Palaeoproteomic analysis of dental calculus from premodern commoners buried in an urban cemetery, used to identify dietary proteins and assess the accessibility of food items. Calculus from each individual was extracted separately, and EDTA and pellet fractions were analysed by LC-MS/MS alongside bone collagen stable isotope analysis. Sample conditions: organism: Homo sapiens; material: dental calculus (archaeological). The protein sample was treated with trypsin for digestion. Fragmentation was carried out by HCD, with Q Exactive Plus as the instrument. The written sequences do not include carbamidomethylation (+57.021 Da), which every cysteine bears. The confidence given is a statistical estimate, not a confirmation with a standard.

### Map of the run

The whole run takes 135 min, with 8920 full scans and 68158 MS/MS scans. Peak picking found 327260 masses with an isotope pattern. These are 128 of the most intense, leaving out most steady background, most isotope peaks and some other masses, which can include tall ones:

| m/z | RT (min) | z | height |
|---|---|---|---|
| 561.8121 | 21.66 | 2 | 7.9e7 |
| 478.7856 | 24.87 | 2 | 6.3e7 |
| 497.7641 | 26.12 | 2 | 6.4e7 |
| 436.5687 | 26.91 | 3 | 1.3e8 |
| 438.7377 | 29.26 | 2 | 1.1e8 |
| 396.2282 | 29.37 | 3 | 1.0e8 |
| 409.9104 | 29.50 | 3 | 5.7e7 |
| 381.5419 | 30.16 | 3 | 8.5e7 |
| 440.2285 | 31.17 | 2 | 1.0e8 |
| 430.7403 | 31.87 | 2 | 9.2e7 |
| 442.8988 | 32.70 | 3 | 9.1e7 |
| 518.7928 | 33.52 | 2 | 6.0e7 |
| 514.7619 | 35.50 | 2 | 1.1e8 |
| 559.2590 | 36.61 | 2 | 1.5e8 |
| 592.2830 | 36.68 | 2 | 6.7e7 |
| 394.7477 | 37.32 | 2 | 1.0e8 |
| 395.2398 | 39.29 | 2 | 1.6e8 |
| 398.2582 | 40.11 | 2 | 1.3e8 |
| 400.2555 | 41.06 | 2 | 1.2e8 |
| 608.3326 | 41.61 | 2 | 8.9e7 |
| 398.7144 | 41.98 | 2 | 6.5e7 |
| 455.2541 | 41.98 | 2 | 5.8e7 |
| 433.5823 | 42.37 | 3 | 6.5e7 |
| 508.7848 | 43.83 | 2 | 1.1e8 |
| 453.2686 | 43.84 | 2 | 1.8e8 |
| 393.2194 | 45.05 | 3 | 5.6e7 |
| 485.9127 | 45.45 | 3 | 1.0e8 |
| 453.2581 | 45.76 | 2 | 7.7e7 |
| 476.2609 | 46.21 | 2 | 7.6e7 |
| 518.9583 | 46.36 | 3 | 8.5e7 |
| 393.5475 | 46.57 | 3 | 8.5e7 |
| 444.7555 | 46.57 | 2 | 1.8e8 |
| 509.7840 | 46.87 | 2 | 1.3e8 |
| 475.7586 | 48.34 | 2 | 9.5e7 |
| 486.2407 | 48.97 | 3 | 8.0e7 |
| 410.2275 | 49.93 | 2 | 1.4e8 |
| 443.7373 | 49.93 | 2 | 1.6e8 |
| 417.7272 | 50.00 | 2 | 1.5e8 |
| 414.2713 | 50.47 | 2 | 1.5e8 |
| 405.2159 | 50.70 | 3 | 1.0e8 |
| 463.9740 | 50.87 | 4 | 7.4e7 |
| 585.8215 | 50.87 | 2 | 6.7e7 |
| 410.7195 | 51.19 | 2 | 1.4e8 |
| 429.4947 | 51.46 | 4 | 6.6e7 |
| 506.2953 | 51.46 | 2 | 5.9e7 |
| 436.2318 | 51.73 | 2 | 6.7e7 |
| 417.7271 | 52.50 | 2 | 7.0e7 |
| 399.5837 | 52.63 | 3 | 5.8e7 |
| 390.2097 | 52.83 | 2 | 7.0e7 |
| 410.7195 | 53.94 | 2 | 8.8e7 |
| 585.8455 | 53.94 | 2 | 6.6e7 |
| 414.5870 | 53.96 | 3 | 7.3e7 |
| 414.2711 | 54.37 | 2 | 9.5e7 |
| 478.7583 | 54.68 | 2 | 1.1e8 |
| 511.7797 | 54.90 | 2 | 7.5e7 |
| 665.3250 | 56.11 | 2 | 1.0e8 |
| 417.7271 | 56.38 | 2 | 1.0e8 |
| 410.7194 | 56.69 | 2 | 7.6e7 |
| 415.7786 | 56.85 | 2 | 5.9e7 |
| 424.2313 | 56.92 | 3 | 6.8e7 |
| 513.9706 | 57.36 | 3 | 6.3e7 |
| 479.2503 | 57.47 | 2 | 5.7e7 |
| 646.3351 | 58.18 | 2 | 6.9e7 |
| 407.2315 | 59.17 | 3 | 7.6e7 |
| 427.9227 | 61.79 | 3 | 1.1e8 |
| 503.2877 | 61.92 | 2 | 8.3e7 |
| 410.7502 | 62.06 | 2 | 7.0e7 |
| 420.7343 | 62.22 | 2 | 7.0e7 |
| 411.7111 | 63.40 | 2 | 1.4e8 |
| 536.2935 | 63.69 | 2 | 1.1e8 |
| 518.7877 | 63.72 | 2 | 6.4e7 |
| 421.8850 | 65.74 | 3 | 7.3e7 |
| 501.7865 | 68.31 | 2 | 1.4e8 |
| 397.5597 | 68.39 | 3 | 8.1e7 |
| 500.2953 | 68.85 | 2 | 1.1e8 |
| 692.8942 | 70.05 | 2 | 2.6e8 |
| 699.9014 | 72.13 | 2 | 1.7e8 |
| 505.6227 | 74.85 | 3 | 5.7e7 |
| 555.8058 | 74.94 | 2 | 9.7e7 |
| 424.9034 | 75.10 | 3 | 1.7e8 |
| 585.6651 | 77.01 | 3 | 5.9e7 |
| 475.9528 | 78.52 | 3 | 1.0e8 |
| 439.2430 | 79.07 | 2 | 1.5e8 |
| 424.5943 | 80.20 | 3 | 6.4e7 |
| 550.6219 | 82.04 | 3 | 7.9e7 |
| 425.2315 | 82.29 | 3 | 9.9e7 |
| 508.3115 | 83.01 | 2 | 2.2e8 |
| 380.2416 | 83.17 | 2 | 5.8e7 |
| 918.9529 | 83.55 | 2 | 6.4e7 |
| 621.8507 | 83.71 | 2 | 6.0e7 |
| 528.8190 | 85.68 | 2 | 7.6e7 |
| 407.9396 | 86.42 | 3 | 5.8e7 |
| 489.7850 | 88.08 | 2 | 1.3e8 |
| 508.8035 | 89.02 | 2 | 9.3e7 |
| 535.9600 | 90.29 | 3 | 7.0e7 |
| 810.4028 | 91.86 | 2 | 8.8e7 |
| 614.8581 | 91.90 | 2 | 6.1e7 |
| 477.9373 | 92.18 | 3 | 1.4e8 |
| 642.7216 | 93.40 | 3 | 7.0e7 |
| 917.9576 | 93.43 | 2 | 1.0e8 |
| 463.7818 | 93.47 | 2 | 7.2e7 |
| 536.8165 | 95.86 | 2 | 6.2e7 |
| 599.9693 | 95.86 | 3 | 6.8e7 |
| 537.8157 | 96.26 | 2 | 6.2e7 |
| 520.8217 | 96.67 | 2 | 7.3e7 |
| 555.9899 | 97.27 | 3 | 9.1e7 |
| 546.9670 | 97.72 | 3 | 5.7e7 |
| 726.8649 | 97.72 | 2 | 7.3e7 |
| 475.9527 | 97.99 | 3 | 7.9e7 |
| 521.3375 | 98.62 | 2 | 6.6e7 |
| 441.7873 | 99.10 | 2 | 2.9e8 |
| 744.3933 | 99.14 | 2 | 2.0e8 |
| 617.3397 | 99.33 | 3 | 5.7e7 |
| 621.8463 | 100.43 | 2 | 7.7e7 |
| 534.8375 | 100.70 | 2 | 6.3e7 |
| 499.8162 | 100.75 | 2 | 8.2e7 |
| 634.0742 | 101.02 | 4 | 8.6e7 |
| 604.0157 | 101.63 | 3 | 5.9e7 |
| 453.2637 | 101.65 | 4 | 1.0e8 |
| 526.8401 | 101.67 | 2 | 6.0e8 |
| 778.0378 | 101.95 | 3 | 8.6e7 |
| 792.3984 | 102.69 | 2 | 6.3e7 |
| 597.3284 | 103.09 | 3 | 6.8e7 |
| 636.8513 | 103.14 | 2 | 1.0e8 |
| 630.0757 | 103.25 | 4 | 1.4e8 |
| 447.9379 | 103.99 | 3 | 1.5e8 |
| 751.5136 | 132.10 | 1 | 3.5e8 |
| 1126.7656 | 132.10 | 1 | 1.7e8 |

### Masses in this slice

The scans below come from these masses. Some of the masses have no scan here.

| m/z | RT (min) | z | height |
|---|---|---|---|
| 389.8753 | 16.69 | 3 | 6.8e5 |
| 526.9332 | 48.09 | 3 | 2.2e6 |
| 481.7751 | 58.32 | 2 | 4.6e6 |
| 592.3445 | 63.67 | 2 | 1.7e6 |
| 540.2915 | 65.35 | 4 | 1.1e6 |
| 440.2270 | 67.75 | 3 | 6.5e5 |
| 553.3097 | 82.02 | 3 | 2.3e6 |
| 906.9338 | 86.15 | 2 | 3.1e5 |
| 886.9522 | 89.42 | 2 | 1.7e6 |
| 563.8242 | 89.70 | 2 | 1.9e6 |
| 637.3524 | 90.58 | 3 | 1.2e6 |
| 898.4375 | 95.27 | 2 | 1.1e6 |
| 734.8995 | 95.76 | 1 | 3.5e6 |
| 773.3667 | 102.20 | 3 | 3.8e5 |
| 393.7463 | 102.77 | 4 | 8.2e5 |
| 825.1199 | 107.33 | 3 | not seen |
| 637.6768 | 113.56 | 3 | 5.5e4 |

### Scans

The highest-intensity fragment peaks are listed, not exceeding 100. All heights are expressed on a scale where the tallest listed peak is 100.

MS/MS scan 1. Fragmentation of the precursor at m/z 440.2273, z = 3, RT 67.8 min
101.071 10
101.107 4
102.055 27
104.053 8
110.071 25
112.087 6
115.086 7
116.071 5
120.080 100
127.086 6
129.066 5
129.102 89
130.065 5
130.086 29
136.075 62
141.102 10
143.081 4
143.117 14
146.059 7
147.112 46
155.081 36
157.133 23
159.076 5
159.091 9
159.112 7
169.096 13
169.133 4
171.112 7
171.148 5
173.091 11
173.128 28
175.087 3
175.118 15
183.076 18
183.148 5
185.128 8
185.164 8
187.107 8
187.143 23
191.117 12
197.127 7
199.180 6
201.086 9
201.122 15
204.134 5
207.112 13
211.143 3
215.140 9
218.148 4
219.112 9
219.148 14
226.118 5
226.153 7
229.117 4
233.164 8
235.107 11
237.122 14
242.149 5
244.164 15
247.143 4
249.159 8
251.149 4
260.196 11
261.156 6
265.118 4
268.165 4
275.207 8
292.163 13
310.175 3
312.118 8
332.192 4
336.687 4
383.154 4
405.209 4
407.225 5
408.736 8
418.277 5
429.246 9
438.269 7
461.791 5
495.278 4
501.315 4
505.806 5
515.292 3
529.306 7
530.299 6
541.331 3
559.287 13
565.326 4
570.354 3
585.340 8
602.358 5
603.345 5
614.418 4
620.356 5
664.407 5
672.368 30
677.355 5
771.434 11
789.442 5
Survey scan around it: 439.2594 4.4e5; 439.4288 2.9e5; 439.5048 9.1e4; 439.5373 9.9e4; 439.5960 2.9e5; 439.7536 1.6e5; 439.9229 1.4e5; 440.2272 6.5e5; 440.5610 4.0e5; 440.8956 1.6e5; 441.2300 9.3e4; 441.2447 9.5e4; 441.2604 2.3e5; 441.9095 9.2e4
Suggested sequence: EAEAFVSFYKK, 99%
Assigned peaks:
y1	147.112
y2	275.207
y3	438.269
y4	585.340
y5	672.368
y5++	336.687
y6	771.434
y8++	495.278
b2	201.086
y1-H2O	129.102
y1-NH3	130.086
b2-H2O	183.076
b3-H2O	312.118
b4-H2O	383.154
a1	102.055
a2	173.091
AFVS internal	405.209
Imm-K	101.107
Imm-F	120.080
Imm-Y	136.075

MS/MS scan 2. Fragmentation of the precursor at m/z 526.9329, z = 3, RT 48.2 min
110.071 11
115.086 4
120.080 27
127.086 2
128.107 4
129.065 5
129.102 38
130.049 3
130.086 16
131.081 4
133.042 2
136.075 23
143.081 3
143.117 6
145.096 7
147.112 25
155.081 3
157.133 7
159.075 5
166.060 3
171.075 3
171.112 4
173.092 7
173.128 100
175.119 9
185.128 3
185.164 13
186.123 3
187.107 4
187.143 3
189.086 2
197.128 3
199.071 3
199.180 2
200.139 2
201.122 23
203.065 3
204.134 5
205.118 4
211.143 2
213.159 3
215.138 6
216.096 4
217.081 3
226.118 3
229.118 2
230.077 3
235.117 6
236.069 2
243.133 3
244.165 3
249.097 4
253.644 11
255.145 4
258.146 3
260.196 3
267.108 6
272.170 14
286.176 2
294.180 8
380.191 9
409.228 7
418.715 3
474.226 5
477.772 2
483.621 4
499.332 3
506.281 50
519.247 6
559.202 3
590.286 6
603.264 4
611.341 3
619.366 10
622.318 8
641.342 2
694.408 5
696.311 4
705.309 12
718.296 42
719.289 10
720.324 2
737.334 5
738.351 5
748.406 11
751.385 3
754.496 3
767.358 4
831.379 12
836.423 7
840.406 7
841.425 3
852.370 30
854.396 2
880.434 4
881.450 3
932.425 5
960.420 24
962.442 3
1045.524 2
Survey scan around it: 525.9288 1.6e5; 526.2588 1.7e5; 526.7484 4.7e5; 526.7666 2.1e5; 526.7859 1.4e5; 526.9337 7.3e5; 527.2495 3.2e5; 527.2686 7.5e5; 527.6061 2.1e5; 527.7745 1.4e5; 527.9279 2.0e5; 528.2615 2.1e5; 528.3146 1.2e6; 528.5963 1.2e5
Suggested sequence: RTSEEDIELPHPR, 99%
Assigned peaks:
y1	175.119
y2	272.170
y3	409.228
y3++	205.118
y4	506.281
y4++	253.644
y5	619.366
y6	748.406
b4	474.226
b5	603.264
b6	718.296
b7	831.379
b8	960.420
y2-NH3	255.145
a8	932.425
Imm-H	110.071

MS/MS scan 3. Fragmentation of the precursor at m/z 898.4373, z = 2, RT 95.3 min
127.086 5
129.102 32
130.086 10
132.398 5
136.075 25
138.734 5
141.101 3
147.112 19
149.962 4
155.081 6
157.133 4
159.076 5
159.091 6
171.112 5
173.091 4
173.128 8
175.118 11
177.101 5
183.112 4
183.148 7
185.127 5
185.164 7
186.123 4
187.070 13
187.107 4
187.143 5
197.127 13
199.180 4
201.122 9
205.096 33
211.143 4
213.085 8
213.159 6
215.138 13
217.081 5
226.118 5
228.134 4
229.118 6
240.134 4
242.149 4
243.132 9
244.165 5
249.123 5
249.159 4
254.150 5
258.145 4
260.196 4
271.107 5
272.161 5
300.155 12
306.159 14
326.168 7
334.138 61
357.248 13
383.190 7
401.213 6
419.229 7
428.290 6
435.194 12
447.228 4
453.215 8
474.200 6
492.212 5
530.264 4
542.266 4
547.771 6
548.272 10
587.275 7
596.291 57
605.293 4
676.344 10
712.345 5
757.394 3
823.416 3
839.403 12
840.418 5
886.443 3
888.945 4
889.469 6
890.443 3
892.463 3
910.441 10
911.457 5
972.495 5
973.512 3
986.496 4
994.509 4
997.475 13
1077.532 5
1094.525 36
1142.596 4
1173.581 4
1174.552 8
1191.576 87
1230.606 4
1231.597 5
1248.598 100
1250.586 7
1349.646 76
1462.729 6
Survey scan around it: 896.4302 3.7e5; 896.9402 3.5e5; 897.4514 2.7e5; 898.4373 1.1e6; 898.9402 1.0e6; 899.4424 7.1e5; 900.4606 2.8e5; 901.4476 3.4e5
Suggested sequence: FGEITGPPSAYQIEMR, 99%
Assigned peaks:
y1	175.118
y2	306.159
y3	435.194
y5	676.344
y6	839.403
y7	910.441
y8	997.475
y9	1094.525
y9++	547.771
y10	1191.576
y10++	596.291
y12	1349.646
y13	1462.729
b2	205.096
b3	334.138
b4	447.228
b5	548.272
b6	605.293
b12	1248.598
y10-H2O	1173.581
y10-NH3	1174.552
y11-H2O	1230.606
b5-H2O	530.264
b6-H2O	587.275
a2	177.101
a4	419.229
GP-CO internal	127.086
GP internal	155.081
TG internal	159.076
GE internal	187.070
IT-CO internal	187.143
IT-H2O internal	197.127
IT internal	215.138
QI internal	242.149
EI internal	243.132
ITG-H2O internal	254.150
ITG internal	272.161
GEI internal	300.155
Imm-Y	136.075

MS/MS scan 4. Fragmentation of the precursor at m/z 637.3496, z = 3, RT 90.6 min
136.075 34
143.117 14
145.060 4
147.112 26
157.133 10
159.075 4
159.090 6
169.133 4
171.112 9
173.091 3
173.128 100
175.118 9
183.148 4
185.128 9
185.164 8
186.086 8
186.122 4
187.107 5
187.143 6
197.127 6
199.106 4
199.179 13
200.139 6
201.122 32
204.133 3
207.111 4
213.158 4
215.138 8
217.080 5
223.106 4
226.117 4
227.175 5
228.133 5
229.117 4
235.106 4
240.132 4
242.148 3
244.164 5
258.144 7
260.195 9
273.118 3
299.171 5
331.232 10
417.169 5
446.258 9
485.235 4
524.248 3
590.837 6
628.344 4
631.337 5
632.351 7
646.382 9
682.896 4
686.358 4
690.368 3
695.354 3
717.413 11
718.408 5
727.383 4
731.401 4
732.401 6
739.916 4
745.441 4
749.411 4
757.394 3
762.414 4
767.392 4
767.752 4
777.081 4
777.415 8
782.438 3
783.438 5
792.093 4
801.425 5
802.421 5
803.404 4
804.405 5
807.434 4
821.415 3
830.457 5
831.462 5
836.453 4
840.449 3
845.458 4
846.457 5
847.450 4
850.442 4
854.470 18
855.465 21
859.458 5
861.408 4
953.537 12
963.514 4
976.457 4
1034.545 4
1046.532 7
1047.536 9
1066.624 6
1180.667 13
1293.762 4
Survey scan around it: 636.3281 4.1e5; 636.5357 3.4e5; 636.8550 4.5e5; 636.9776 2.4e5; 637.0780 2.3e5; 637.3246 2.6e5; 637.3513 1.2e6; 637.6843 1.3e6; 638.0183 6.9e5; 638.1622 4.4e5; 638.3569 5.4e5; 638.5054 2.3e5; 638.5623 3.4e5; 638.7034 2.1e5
Suggested sequence: SLGSSNAINIVHATVDALK, 99%
Assigned peaks:
y1	147.112
y2	260.195
y3	331.232
y4	446.258
y6	646.382
y7	717.413
y8	854.470
y9	953.537
y10	1066.624
y11	1180.667
y11++	590.837
y12	1293.762
y13++	682.896
y14++	739.916
y15++	783.438
y17++	855.465
b2	201.122
b3	258.144
y8-H2O	836.453
y14-NH3++	731.401
y17-H2O++	846.457
b3-H2O	240.132
a2	173.128
p-H2O+++	631.337
LG-CO internal	143.117
GS internal	145.060
AI-CO internal	157.133
LG internal	171.112
AT internal	173.091
AI internal	185.128
IV-CO internal	185.164
NA internal	186.086
IN-CO internal	200.139
IV internal	213.158
IN internal	228.133
SNA internal	273.118
NAI internal	299.171

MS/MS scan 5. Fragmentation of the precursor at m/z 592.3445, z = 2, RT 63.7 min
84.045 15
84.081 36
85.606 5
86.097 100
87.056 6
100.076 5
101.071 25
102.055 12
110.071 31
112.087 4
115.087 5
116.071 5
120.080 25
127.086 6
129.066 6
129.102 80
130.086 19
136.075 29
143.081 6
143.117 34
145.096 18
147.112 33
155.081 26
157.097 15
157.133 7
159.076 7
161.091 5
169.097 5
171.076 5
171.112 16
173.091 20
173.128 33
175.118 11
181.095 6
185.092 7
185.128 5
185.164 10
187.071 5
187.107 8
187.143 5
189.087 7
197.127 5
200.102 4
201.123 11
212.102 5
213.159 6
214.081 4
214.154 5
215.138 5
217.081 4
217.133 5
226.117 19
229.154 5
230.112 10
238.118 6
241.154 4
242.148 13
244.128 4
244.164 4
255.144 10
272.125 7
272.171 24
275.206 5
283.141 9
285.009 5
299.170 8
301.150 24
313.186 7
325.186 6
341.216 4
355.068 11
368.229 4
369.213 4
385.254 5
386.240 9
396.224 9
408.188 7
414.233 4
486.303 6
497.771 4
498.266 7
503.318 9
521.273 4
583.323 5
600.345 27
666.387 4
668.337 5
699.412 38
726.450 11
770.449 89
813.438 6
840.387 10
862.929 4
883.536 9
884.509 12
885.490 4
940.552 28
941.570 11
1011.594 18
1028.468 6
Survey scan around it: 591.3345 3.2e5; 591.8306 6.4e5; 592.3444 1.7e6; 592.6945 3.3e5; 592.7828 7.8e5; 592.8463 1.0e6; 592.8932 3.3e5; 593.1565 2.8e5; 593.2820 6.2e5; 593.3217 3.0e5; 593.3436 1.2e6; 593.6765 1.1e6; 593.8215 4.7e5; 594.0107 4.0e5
Suggested sequence: ATAGIAVNTIPR, 99%
Assigned peaks:
y1	175.118
y2	272.171
y3	385.254
y4	486.303
y5	600.345
y6	699.412
y7	770.449
y8	883.536
y9	940.552
y10	1011.594
b2	173.091
b3	244.128
b4	301.150
b5	414.233
y2-NH3	255.144
y3-NH3	368.229
y5-NH3	583.323
b2-H2O	155.081
b3-H2O	226.117
b4-H2O	283.141
b5-H2O	396.224
a2	145.096
a5	386.240
TAG-H2O internal	212.102
TAG internal	230.112
AGI internal	242.148
AGIA internal	313.186
GIAV internal	341.216
Imm-L/I	86.097
Imm-N	87.056
Imm-R-NH3	112.087

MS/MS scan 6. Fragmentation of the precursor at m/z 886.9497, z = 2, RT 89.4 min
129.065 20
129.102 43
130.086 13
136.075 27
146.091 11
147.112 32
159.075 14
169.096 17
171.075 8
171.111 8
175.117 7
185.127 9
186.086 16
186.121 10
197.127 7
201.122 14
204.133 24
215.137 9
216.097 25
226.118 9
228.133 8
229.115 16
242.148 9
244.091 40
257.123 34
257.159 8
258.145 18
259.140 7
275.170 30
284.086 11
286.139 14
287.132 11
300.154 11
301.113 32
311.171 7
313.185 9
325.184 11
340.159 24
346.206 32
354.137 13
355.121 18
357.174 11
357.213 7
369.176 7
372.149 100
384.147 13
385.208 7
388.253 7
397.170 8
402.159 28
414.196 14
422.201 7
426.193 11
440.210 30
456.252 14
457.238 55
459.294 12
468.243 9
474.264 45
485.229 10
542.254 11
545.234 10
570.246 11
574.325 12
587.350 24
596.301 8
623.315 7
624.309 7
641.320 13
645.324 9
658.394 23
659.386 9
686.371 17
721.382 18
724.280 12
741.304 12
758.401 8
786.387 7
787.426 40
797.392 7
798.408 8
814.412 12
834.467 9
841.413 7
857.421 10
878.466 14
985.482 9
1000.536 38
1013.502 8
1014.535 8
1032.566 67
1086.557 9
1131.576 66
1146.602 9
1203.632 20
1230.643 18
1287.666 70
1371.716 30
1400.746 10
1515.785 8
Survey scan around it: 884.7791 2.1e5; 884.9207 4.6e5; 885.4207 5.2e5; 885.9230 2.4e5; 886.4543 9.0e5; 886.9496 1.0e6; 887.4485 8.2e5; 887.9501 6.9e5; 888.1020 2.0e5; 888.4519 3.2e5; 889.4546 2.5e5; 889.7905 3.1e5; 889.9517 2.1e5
Suggested sequence: TGGADPAGNPTLFDAIQK, 90%
Assigned peaks:
y1	147.112
y2	275.170
y3	388.253
y4	459.294
y5	574.325
y6	721.382
y7	834.467
y9	1032.566
y10	1146.602
y11	1203.632
y13	1371.716
y13++	686.371
b2	159.075
b3	216.097
b4	287.132
b5	402.159
b7	570.246
b9	741.304
y1-H2O	129.102
y1-NH3	130.086
y2-H2O	257.159
y2-NH3	258.145
b5-H2O	384.147
b9-NH3	724.280
a4	259.140
a7	542.254
GGA internal	186.086
PAG internal	226.118
GAD internal	244.091
DAI internal	300.154
GGAD internal	301.113
AIQ internal	313.185
PAGN internal	340.159
PTLFDA internal	645.324

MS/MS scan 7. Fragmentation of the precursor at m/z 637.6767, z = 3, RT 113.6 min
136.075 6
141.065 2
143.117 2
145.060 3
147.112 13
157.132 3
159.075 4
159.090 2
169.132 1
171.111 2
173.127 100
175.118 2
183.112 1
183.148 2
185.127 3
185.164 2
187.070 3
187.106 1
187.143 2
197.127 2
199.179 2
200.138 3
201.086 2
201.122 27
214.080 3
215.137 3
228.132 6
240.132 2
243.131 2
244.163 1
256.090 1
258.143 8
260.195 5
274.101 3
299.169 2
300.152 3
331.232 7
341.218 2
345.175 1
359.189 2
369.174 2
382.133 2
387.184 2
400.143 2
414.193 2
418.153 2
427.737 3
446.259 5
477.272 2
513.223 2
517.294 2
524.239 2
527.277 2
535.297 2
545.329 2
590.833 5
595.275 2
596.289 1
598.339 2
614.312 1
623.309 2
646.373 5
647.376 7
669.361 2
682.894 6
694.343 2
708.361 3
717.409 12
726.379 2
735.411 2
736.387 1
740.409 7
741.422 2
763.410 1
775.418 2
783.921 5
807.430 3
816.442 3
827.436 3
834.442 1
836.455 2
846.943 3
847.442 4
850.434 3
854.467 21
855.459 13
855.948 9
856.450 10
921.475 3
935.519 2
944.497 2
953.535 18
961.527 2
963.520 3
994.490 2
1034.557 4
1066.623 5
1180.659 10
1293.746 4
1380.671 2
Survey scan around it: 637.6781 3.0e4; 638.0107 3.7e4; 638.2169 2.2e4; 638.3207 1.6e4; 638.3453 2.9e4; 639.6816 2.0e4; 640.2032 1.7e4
Compared with scan 4, the neutral mass is about 0.98 Da heavier. Recurring here: that scan's y7, y8, y9, y10, y11, y11++, y12 and y13++. Shifted by that mass, divided by the ion's charge: scan 4's y14++ to 740.409, y15++ to 783.921, y17++ to 855.948.
Suggested sequence: SLGSSN(+0.98)AINIVHATVDALK, 99%
Assigned peaks:
y1	147.112
y2	260.195
y3	331.232
y4	446.259
y5	545.329
y6	646.373
y7	717.409
y8	854.467
y8++	427.737
y9	953.535
y9++	477.272
y10	1066.623
y11	1180.659
y11++	590.833
y12	1293.746
y12++	647.376
y13++	682.894
y14++	740.409
y15++	783.921
y16++	827.436
y17++	855.948
b2	201.122
b3	258.143
b4	345.175
y8-H2O	836.455
y9-H2O	935.519
y17-H2O++	846.943
y17-NH3++	847.442
b2-H2O	183.112
b3-H2O	240.132
b5-H2O	414.193
a2	173.127
LG-CO internal	143.117
GS internal	145.060
AI-CO internal	157.132
N(+0.98)A-CO internal	159.075
LG internal	171.111
AI internal	185.127
N(+0.98)A internal	187.070
IN-CO internal	200.138
IN internal	228.132
SN(+0.98)A-H2O internal	256.090
SN(+0.98)A internal	274.101
AIN internal	299.169
N(+0.98)AI internal	300.152
INI internal	341.218
SN(+0.98)AI internal	387.184
y17++ iso1	856.450

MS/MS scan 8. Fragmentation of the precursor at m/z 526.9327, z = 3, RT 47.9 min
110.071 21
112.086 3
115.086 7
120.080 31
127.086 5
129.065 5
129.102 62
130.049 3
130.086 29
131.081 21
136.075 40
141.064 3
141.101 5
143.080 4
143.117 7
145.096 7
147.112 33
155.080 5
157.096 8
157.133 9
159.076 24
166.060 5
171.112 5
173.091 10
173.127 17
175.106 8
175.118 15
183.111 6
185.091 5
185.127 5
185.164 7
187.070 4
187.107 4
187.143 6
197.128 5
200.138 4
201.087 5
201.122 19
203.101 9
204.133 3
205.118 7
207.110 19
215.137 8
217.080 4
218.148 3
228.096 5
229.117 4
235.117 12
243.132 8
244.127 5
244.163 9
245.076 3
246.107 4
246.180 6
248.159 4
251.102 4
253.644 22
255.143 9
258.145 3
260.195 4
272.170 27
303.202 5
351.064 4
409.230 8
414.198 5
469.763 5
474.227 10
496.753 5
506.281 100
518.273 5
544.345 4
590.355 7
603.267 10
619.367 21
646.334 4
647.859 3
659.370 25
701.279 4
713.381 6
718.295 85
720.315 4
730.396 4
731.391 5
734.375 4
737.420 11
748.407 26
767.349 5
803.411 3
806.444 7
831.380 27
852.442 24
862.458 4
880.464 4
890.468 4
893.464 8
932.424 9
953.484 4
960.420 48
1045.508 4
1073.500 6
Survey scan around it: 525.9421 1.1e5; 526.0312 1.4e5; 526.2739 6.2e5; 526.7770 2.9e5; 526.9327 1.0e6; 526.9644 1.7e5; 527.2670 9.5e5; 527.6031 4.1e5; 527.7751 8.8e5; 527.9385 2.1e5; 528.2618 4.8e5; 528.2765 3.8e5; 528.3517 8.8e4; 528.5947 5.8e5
Same precursor as scan 2 and at about the same time. Shared peaks include scan 2's y1, y2, y3, y3++, y4, y4++, y5 and y6.
Suggested sequence: RTSEEDIELPHPR, 99%
Assigned peaks:
y1	175.118
y2	272.170
y3	409.230
y3++	205.118
y4	506.281
y4++	253.644
y5	619.367
y6	748.407
b4	474.227
b5	603.267
b6	718.295
b7	831.380
b8	960.420
b9	1073.500
y2-NH3	255.143
y6-H2O	730.396
a8	932.424
a9	1045.508
Imm-H	110.071
Imm-R-NH3	112.086

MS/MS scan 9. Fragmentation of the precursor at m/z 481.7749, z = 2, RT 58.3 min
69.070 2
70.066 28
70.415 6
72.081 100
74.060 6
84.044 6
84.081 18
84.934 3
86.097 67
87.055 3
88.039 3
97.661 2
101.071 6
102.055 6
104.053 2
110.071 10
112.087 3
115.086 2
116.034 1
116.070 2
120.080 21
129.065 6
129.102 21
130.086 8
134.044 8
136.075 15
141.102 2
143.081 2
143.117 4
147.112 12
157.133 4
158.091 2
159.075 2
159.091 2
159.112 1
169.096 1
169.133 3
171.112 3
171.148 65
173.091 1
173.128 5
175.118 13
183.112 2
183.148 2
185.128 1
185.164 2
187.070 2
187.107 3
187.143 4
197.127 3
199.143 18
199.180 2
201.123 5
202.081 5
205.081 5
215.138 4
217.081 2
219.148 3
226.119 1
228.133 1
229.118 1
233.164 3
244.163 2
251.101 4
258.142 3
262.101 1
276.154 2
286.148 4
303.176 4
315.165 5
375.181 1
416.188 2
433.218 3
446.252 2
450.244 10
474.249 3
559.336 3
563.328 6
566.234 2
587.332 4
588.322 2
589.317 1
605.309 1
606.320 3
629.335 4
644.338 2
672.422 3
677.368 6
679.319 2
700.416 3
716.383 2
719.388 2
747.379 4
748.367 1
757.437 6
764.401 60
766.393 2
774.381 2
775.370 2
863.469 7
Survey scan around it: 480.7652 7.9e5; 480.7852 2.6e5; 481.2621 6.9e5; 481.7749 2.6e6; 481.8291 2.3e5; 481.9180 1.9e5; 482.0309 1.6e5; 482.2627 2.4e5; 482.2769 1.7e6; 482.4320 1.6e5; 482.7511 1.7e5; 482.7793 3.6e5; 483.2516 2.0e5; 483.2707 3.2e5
Suggested sequence: VVSNLFQR, 99%
Assigned peaks:
y1	175.118
y2	303.176
y3	450.244
y4	563.328
y5	677.368
y6	764.401
y7	863.469
b2	199.143
y1-NH3	158.091
y2-NH3	286.148
y3-NH3	433.218
y6-NH3	747.379
a2	171.148
VS-CO internal	159.112
VS-H2O internal	169.096
VS internal	187.107
SN internal	202.081
NL internal	228.133
SNL internal	315.165
Imm-V	72.081
Imm-Q-NH3	84.044
Imm-L/I	86.097
Imm-N	87.055
Imm-Q	101.071
Imm-R-NH3	112.087
Imm-F	120.080

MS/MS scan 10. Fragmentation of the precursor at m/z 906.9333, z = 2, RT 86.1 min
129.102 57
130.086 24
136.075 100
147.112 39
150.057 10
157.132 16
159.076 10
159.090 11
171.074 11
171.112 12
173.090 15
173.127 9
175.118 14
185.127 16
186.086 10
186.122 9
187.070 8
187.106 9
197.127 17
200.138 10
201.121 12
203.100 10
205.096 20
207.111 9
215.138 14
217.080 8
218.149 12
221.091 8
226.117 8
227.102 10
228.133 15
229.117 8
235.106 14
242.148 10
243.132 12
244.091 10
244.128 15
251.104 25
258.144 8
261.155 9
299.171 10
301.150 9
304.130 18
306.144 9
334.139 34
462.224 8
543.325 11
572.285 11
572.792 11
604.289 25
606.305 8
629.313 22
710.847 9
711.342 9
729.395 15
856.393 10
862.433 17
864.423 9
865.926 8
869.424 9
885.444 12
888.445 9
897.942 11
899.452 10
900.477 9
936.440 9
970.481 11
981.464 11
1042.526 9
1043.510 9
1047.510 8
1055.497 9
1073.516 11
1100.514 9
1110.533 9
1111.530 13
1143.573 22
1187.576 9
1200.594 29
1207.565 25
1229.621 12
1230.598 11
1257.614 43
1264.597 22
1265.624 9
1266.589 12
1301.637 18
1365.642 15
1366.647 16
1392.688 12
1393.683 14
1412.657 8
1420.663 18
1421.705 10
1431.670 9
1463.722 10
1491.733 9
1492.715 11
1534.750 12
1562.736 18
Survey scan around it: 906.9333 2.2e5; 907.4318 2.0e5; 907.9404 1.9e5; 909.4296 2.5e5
Suggested sequence: FGEITGPPSAYQIEM(+15.99)R as its M+1 isotope, 75%; else FGEITGPP(+15.99)SAYQIEMR as its M+1 isotope, 5%; else other, 20%
Assigned peaks (best match):
y1	175.118
y9	1110.533
y10	1207.565
y10++	604.289
y11	1264.597
y12	1365.642
b2	205.096
b3	334.139
y7-CH4SO	862.433
y10-CH4SO	1143.573
y11-CH4SO	1200.594
y12-CH4SO	1301.637
a3	306.144
Imm-Y	136.075
y9 iso1	1111.530
y12 iso1	1366.647

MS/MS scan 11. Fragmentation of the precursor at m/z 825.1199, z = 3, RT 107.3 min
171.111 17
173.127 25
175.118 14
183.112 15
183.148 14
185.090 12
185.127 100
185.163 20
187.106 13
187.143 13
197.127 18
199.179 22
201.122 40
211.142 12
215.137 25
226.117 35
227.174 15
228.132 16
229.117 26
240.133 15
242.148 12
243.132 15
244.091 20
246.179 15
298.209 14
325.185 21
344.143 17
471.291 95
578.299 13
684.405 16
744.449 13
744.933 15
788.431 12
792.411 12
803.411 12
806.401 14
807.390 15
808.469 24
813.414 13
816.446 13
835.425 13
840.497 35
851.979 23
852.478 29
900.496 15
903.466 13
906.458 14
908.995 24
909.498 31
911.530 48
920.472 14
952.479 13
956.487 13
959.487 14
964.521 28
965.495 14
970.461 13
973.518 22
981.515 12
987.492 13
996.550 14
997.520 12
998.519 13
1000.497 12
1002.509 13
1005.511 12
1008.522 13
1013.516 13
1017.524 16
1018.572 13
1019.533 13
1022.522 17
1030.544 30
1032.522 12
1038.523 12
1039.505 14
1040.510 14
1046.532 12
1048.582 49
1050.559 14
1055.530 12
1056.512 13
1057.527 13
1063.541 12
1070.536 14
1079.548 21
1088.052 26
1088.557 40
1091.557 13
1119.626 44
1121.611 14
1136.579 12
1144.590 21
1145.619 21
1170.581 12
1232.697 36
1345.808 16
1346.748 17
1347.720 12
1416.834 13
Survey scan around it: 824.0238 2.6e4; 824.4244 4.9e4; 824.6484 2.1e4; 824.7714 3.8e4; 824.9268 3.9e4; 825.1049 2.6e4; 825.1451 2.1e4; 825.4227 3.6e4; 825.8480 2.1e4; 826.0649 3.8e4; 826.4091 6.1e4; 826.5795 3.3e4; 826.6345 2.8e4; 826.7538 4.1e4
Suggested sequence: ALLDDQNSGAAALLAHAGVNVPQVK as its M+1 isotope, 85%; else ALLDDQN(+0.98)SGAAALLAHAGVNVPQVK, 5%
Assigned peaks (best match):
y2	246.179
y4	471.291
y6	684.405
y8	840.497
y9	911.530
y10	1048.582
y11	1119.626
y12	1232.697
y13	1345.808
y14	1416.834
y15++	744.449
y17++	808.469
y18++	851.979
y19++	908.995
y21++	1030.544
y22++	1088.052
y23++	1144.590
b2	185.127
b3	298.209
b11	1056.512
y19-NH3++	900.496
y20-NH3++	964.521
y22-NH3++	1079.548
AGV internal	228.132
VPQ internal	325.185
LDD internal	344.143
y18++ iso1	852.478
y19++ iso1	909.498
y22++ iso1	1088.557

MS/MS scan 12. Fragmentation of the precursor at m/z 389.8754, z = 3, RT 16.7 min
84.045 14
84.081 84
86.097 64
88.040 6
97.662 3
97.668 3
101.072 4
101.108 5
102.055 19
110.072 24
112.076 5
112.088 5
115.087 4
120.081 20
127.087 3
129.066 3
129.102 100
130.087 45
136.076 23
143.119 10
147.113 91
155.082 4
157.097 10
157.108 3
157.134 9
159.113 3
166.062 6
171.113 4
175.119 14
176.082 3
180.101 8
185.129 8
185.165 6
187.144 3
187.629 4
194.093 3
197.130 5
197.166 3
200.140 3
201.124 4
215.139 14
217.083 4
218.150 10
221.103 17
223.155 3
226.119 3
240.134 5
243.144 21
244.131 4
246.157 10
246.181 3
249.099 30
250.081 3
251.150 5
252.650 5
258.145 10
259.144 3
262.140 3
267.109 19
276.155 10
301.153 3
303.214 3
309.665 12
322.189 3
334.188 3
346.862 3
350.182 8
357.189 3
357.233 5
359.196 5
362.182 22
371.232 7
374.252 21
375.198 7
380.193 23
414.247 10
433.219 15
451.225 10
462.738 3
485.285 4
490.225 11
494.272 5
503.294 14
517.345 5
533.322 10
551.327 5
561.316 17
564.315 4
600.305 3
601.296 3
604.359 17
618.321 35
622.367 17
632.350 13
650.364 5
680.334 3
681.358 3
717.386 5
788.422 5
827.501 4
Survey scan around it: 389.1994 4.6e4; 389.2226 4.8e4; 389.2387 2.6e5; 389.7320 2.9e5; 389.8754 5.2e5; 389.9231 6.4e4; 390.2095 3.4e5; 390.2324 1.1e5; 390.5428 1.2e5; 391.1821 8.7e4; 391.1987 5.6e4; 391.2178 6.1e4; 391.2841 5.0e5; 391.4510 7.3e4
Suggested sequence: EHLAVDEARK, 99%
Assigned peaks:
y1	147.113
y2	303.214
y3	374.252
y3++	187.629
y4	503.294
y5	618.321
y5++	309.665
y6	717.386
y6++	359.196
y7	788.422
y9+++	346.862
b2	267.109
b3	380.193
b4	451.225
b4++	226.119
y1-H2O	129.102
y1-NH3	130.087
y4-H2O	485.285
y4-H2O++	243.144
y5-H2O	600.305
y5-NH3	601.296
y5-NH3++	301.153
b2-H2O	249.099
b3-H2O	362.182
b4-H2O	433.219
a1	102.055
AV-CO internal	143.119
LA-CO internal	157.134
AV internal	171.113
LA internal	185.129
HL-CO internal	223.155
HL internal	251.150
HLA internal	322.189
EAR internal	357.189
Imm-E-H2O	84.045
Imm-K-NH3	84.081
Imm-L/I	86.097
Imm-D	88.040
Imm-K	101.108
Imm-H	110.072
Imm-R-NH3	112.088

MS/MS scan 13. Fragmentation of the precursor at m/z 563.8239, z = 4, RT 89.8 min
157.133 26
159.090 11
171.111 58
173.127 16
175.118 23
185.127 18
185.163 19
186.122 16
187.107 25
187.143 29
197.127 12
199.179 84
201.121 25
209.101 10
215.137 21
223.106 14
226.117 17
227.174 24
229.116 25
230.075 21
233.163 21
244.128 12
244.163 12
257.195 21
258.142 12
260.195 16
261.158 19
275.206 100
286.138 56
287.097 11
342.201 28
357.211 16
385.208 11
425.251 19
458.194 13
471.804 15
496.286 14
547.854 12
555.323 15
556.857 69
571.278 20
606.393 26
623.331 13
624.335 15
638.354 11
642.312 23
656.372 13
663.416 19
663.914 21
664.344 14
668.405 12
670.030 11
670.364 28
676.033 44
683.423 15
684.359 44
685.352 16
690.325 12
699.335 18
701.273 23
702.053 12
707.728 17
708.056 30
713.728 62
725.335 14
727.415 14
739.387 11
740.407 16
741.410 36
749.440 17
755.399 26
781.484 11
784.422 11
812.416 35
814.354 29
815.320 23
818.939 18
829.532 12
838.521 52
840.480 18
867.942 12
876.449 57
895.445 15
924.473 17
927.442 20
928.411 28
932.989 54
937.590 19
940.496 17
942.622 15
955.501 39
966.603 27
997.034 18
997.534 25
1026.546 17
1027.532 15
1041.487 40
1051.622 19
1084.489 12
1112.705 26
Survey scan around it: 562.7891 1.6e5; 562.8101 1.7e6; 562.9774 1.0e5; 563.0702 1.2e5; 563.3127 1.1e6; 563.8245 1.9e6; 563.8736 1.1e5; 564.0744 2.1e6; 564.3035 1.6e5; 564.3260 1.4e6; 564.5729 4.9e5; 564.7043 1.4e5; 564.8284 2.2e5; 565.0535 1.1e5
Suggested sequence: unassigned
Seems to contain ions of: VADVMIAHGIV (2+), giving b2 171.111, b3 286.138, b4 385.208, y4 425.251, y5 496.286, y7 740.407

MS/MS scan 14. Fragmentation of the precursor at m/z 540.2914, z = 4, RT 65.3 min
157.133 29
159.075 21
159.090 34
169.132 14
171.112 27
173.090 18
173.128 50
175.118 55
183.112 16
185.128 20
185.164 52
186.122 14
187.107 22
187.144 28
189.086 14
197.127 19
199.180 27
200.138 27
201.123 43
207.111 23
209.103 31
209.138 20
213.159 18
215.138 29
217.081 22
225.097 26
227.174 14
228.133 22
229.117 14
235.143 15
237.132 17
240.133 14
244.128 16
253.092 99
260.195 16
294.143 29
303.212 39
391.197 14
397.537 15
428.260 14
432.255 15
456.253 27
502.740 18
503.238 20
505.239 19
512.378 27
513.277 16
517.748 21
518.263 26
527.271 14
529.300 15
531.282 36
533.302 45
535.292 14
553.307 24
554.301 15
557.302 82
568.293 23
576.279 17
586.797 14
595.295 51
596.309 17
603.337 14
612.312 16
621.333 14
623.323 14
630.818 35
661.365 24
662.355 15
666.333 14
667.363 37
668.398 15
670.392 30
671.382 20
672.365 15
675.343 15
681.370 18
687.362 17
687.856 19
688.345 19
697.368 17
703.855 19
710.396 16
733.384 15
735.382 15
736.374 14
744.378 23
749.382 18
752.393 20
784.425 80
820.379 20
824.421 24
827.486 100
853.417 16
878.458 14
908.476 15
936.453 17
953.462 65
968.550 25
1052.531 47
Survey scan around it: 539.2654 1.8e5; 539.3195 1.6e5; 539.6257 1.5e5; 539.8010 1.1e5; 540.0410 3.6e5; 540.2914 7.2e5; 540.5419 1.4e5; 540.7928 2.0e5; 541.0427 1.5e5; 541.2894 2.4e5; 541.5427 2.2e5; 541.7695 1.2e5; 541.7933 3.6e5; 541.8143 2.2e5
Suggested sequence: ERGITINIAHVEYQTEKR as its M+1 isotope, 99%
Assigned peaks:
y1	175.118
y2	303.212
y3	432.255
y4	533.302
y5	661.365
y6	824.421
y7	953.462
y8	1052.531
y9++	595.295
y10++	630.818
y11++	687.362
y12++	744.378
b4	456.253
b5	557.302
b6	670.392
b7	784.425
b9	968.550
b10++	553.307
b12++	667.363
y8-NH3++	518.263
y12-H2O++	735.382
a4	428.260

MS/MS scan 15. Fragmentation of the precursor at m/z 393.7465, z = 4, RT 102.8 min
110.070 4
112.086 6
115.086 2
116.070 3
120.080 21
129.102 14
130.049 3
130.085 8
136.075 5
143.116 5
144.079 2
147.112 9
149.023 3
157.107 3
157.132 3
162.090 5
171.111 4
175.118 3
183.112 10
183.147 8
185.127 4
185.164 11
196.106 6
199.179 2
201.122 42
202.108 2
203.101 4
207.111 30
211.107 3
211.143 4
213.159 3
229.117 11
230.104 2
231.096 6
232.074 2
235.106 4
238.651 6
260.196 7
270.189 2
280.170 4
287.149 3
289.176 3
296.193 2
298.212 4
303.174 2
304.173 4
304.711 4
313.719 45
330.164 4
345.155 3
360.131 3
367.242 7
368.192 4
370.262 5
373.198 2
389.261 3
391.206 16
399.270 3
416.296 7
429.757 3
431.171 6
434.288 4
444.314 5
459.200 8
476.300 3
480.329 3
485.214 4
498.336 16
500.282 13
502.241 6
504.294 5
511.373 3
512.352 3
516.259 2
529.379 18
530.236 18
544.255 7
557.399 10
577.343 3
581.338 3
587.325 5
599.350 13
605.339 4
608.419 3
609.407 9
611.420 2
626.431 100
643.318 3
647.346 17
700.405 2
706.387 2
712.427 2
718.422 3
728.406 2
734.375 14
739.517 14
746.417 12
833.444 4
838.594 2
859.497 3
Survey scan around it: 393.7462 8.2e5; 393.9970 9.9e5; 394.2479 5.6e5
Suggested sequence: SFRLTEVLPLRLK, 99%
Assigned peaks:
y1	147.112
y2	260.196
y3	416.296
y4	529.379
y5	626.431
y5++	313.719
y6	739.517
y6++	370.262
y7	838.594
y10++++	296.193
b2	235.106
b3	391.206
b3++	196.106
b4	504.294
b5	605.339
b5++	303.174
b6	734.375
b7	833.444
y1-H2O	129.102
y1-NH3	130.085
y3-NH3	399.270
y4-NH3	512.352
y5-NH3	609.407
b3-H2O	373.198
b5-H2O	587.325
a2	207.111
a5	577.343
a6	706.387
LP-CO internal	183.147
VL-CO internal	185.164
EV-CO internal	201.122
TE-CO internal	203.101
EV-H2O internal	211.107
LP internal	211.143
VL internal	213.159
EV internal	229.117
TE internal	231.096
RL internal	270.189
FR internal	304.173
TEV internal	330.164
PLR internal	367.242
LPLR internal	480.329
RLTE internal	500.282
Imm-R-NH3	112.086
Imm-F	120.080

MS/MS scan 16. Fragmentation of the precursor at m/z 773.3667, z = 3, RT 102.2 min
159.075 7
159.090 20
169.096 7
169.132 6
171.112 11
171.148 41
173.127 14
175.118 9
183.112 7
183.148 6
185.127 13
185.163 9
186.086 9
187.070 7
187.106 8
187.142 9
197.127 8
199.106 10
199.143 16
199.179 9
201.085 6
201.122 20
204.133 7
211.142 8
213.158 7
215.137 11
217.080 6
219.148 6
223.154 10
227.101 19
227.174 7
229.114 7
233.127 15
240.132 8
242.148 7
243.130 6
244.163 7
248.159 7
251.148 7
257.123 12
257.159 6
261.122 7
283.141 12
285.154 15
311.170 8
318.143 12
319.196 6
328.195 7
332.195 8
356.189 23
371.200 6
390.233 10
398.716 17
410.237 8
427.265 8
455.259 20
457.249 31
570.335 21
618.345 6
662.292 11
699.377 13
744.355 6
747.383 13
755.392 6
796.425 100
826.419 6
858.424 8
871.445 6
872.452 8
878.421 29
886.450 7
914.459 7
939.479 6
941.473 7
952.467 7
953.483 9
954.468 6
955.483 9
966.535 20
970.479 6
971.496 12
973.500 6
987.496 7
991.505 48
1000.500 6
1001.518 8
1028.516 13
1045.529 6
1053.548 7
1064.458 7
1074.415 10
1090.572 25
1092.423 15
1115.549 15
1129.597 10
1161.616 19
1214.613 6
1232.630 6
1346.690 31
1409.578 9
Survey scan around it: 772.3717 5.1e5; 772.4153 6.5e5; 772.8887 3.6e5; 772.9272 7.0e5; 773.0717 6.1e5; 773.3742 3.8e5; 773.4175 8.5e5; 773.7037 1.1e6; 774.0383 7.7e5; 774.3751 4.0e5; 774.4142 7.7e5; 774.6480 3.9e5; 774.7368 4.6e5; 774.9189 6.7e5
Suggested sequence: FYGGEHAGSWPYGLPELPGQR, 90%
Assigned peaks:
y1	175.118
y4	457.249
y5	570.335
y6	699.377
y7	796.425
y7++	398.716
y8++	455.259
y9	966.535
y10	1129.597
b13	1409.578
a2	283.141
PYG internal	318.143
Imm-W	159.090

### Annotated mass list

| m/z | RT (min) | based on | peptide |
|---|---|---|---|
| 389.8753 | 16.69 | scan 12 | EHLAVDEARK |
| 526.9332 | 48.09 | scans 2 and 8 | RTSEEDIELPHPR |
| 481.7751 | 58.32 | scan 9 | VVSNLFQR |
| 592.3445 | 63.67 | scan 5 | ATAGIAVNTIPR |
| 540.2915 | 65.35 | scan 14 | ERGITINIAHVEYQTEKR as its M+1 isotope |
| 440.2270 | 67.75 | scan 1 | EAEAFVSFYKK |
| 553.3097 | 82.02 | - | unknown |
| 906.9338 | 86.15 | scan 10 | FGEITGPPSAYQIEM(+15.99)R as its M+1 isotope (uncertain) |
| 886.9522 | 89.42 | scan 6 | TGGADPAGNPTLFDAIQK |
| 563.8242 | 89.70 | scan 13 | unknown |
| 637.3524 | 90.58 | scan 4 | SLGSSNAINIVHATVDALK |
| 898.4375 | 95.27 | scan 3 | FGEITGPPSAYQIEMR |
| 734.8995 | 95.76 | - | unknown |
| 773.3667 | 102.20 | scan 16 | FYGGEHAGSWPYGLPELPGQR |
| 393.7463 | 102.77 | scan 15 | SFRLTEVLPLRLK |
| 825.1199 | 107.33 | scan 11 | ALLDDQNSGAAALLAHAGVNVPQVK as its M+1 isotope |
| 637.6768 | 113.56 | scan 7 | SLGSSN(+0.98)AINIVHATVDALK |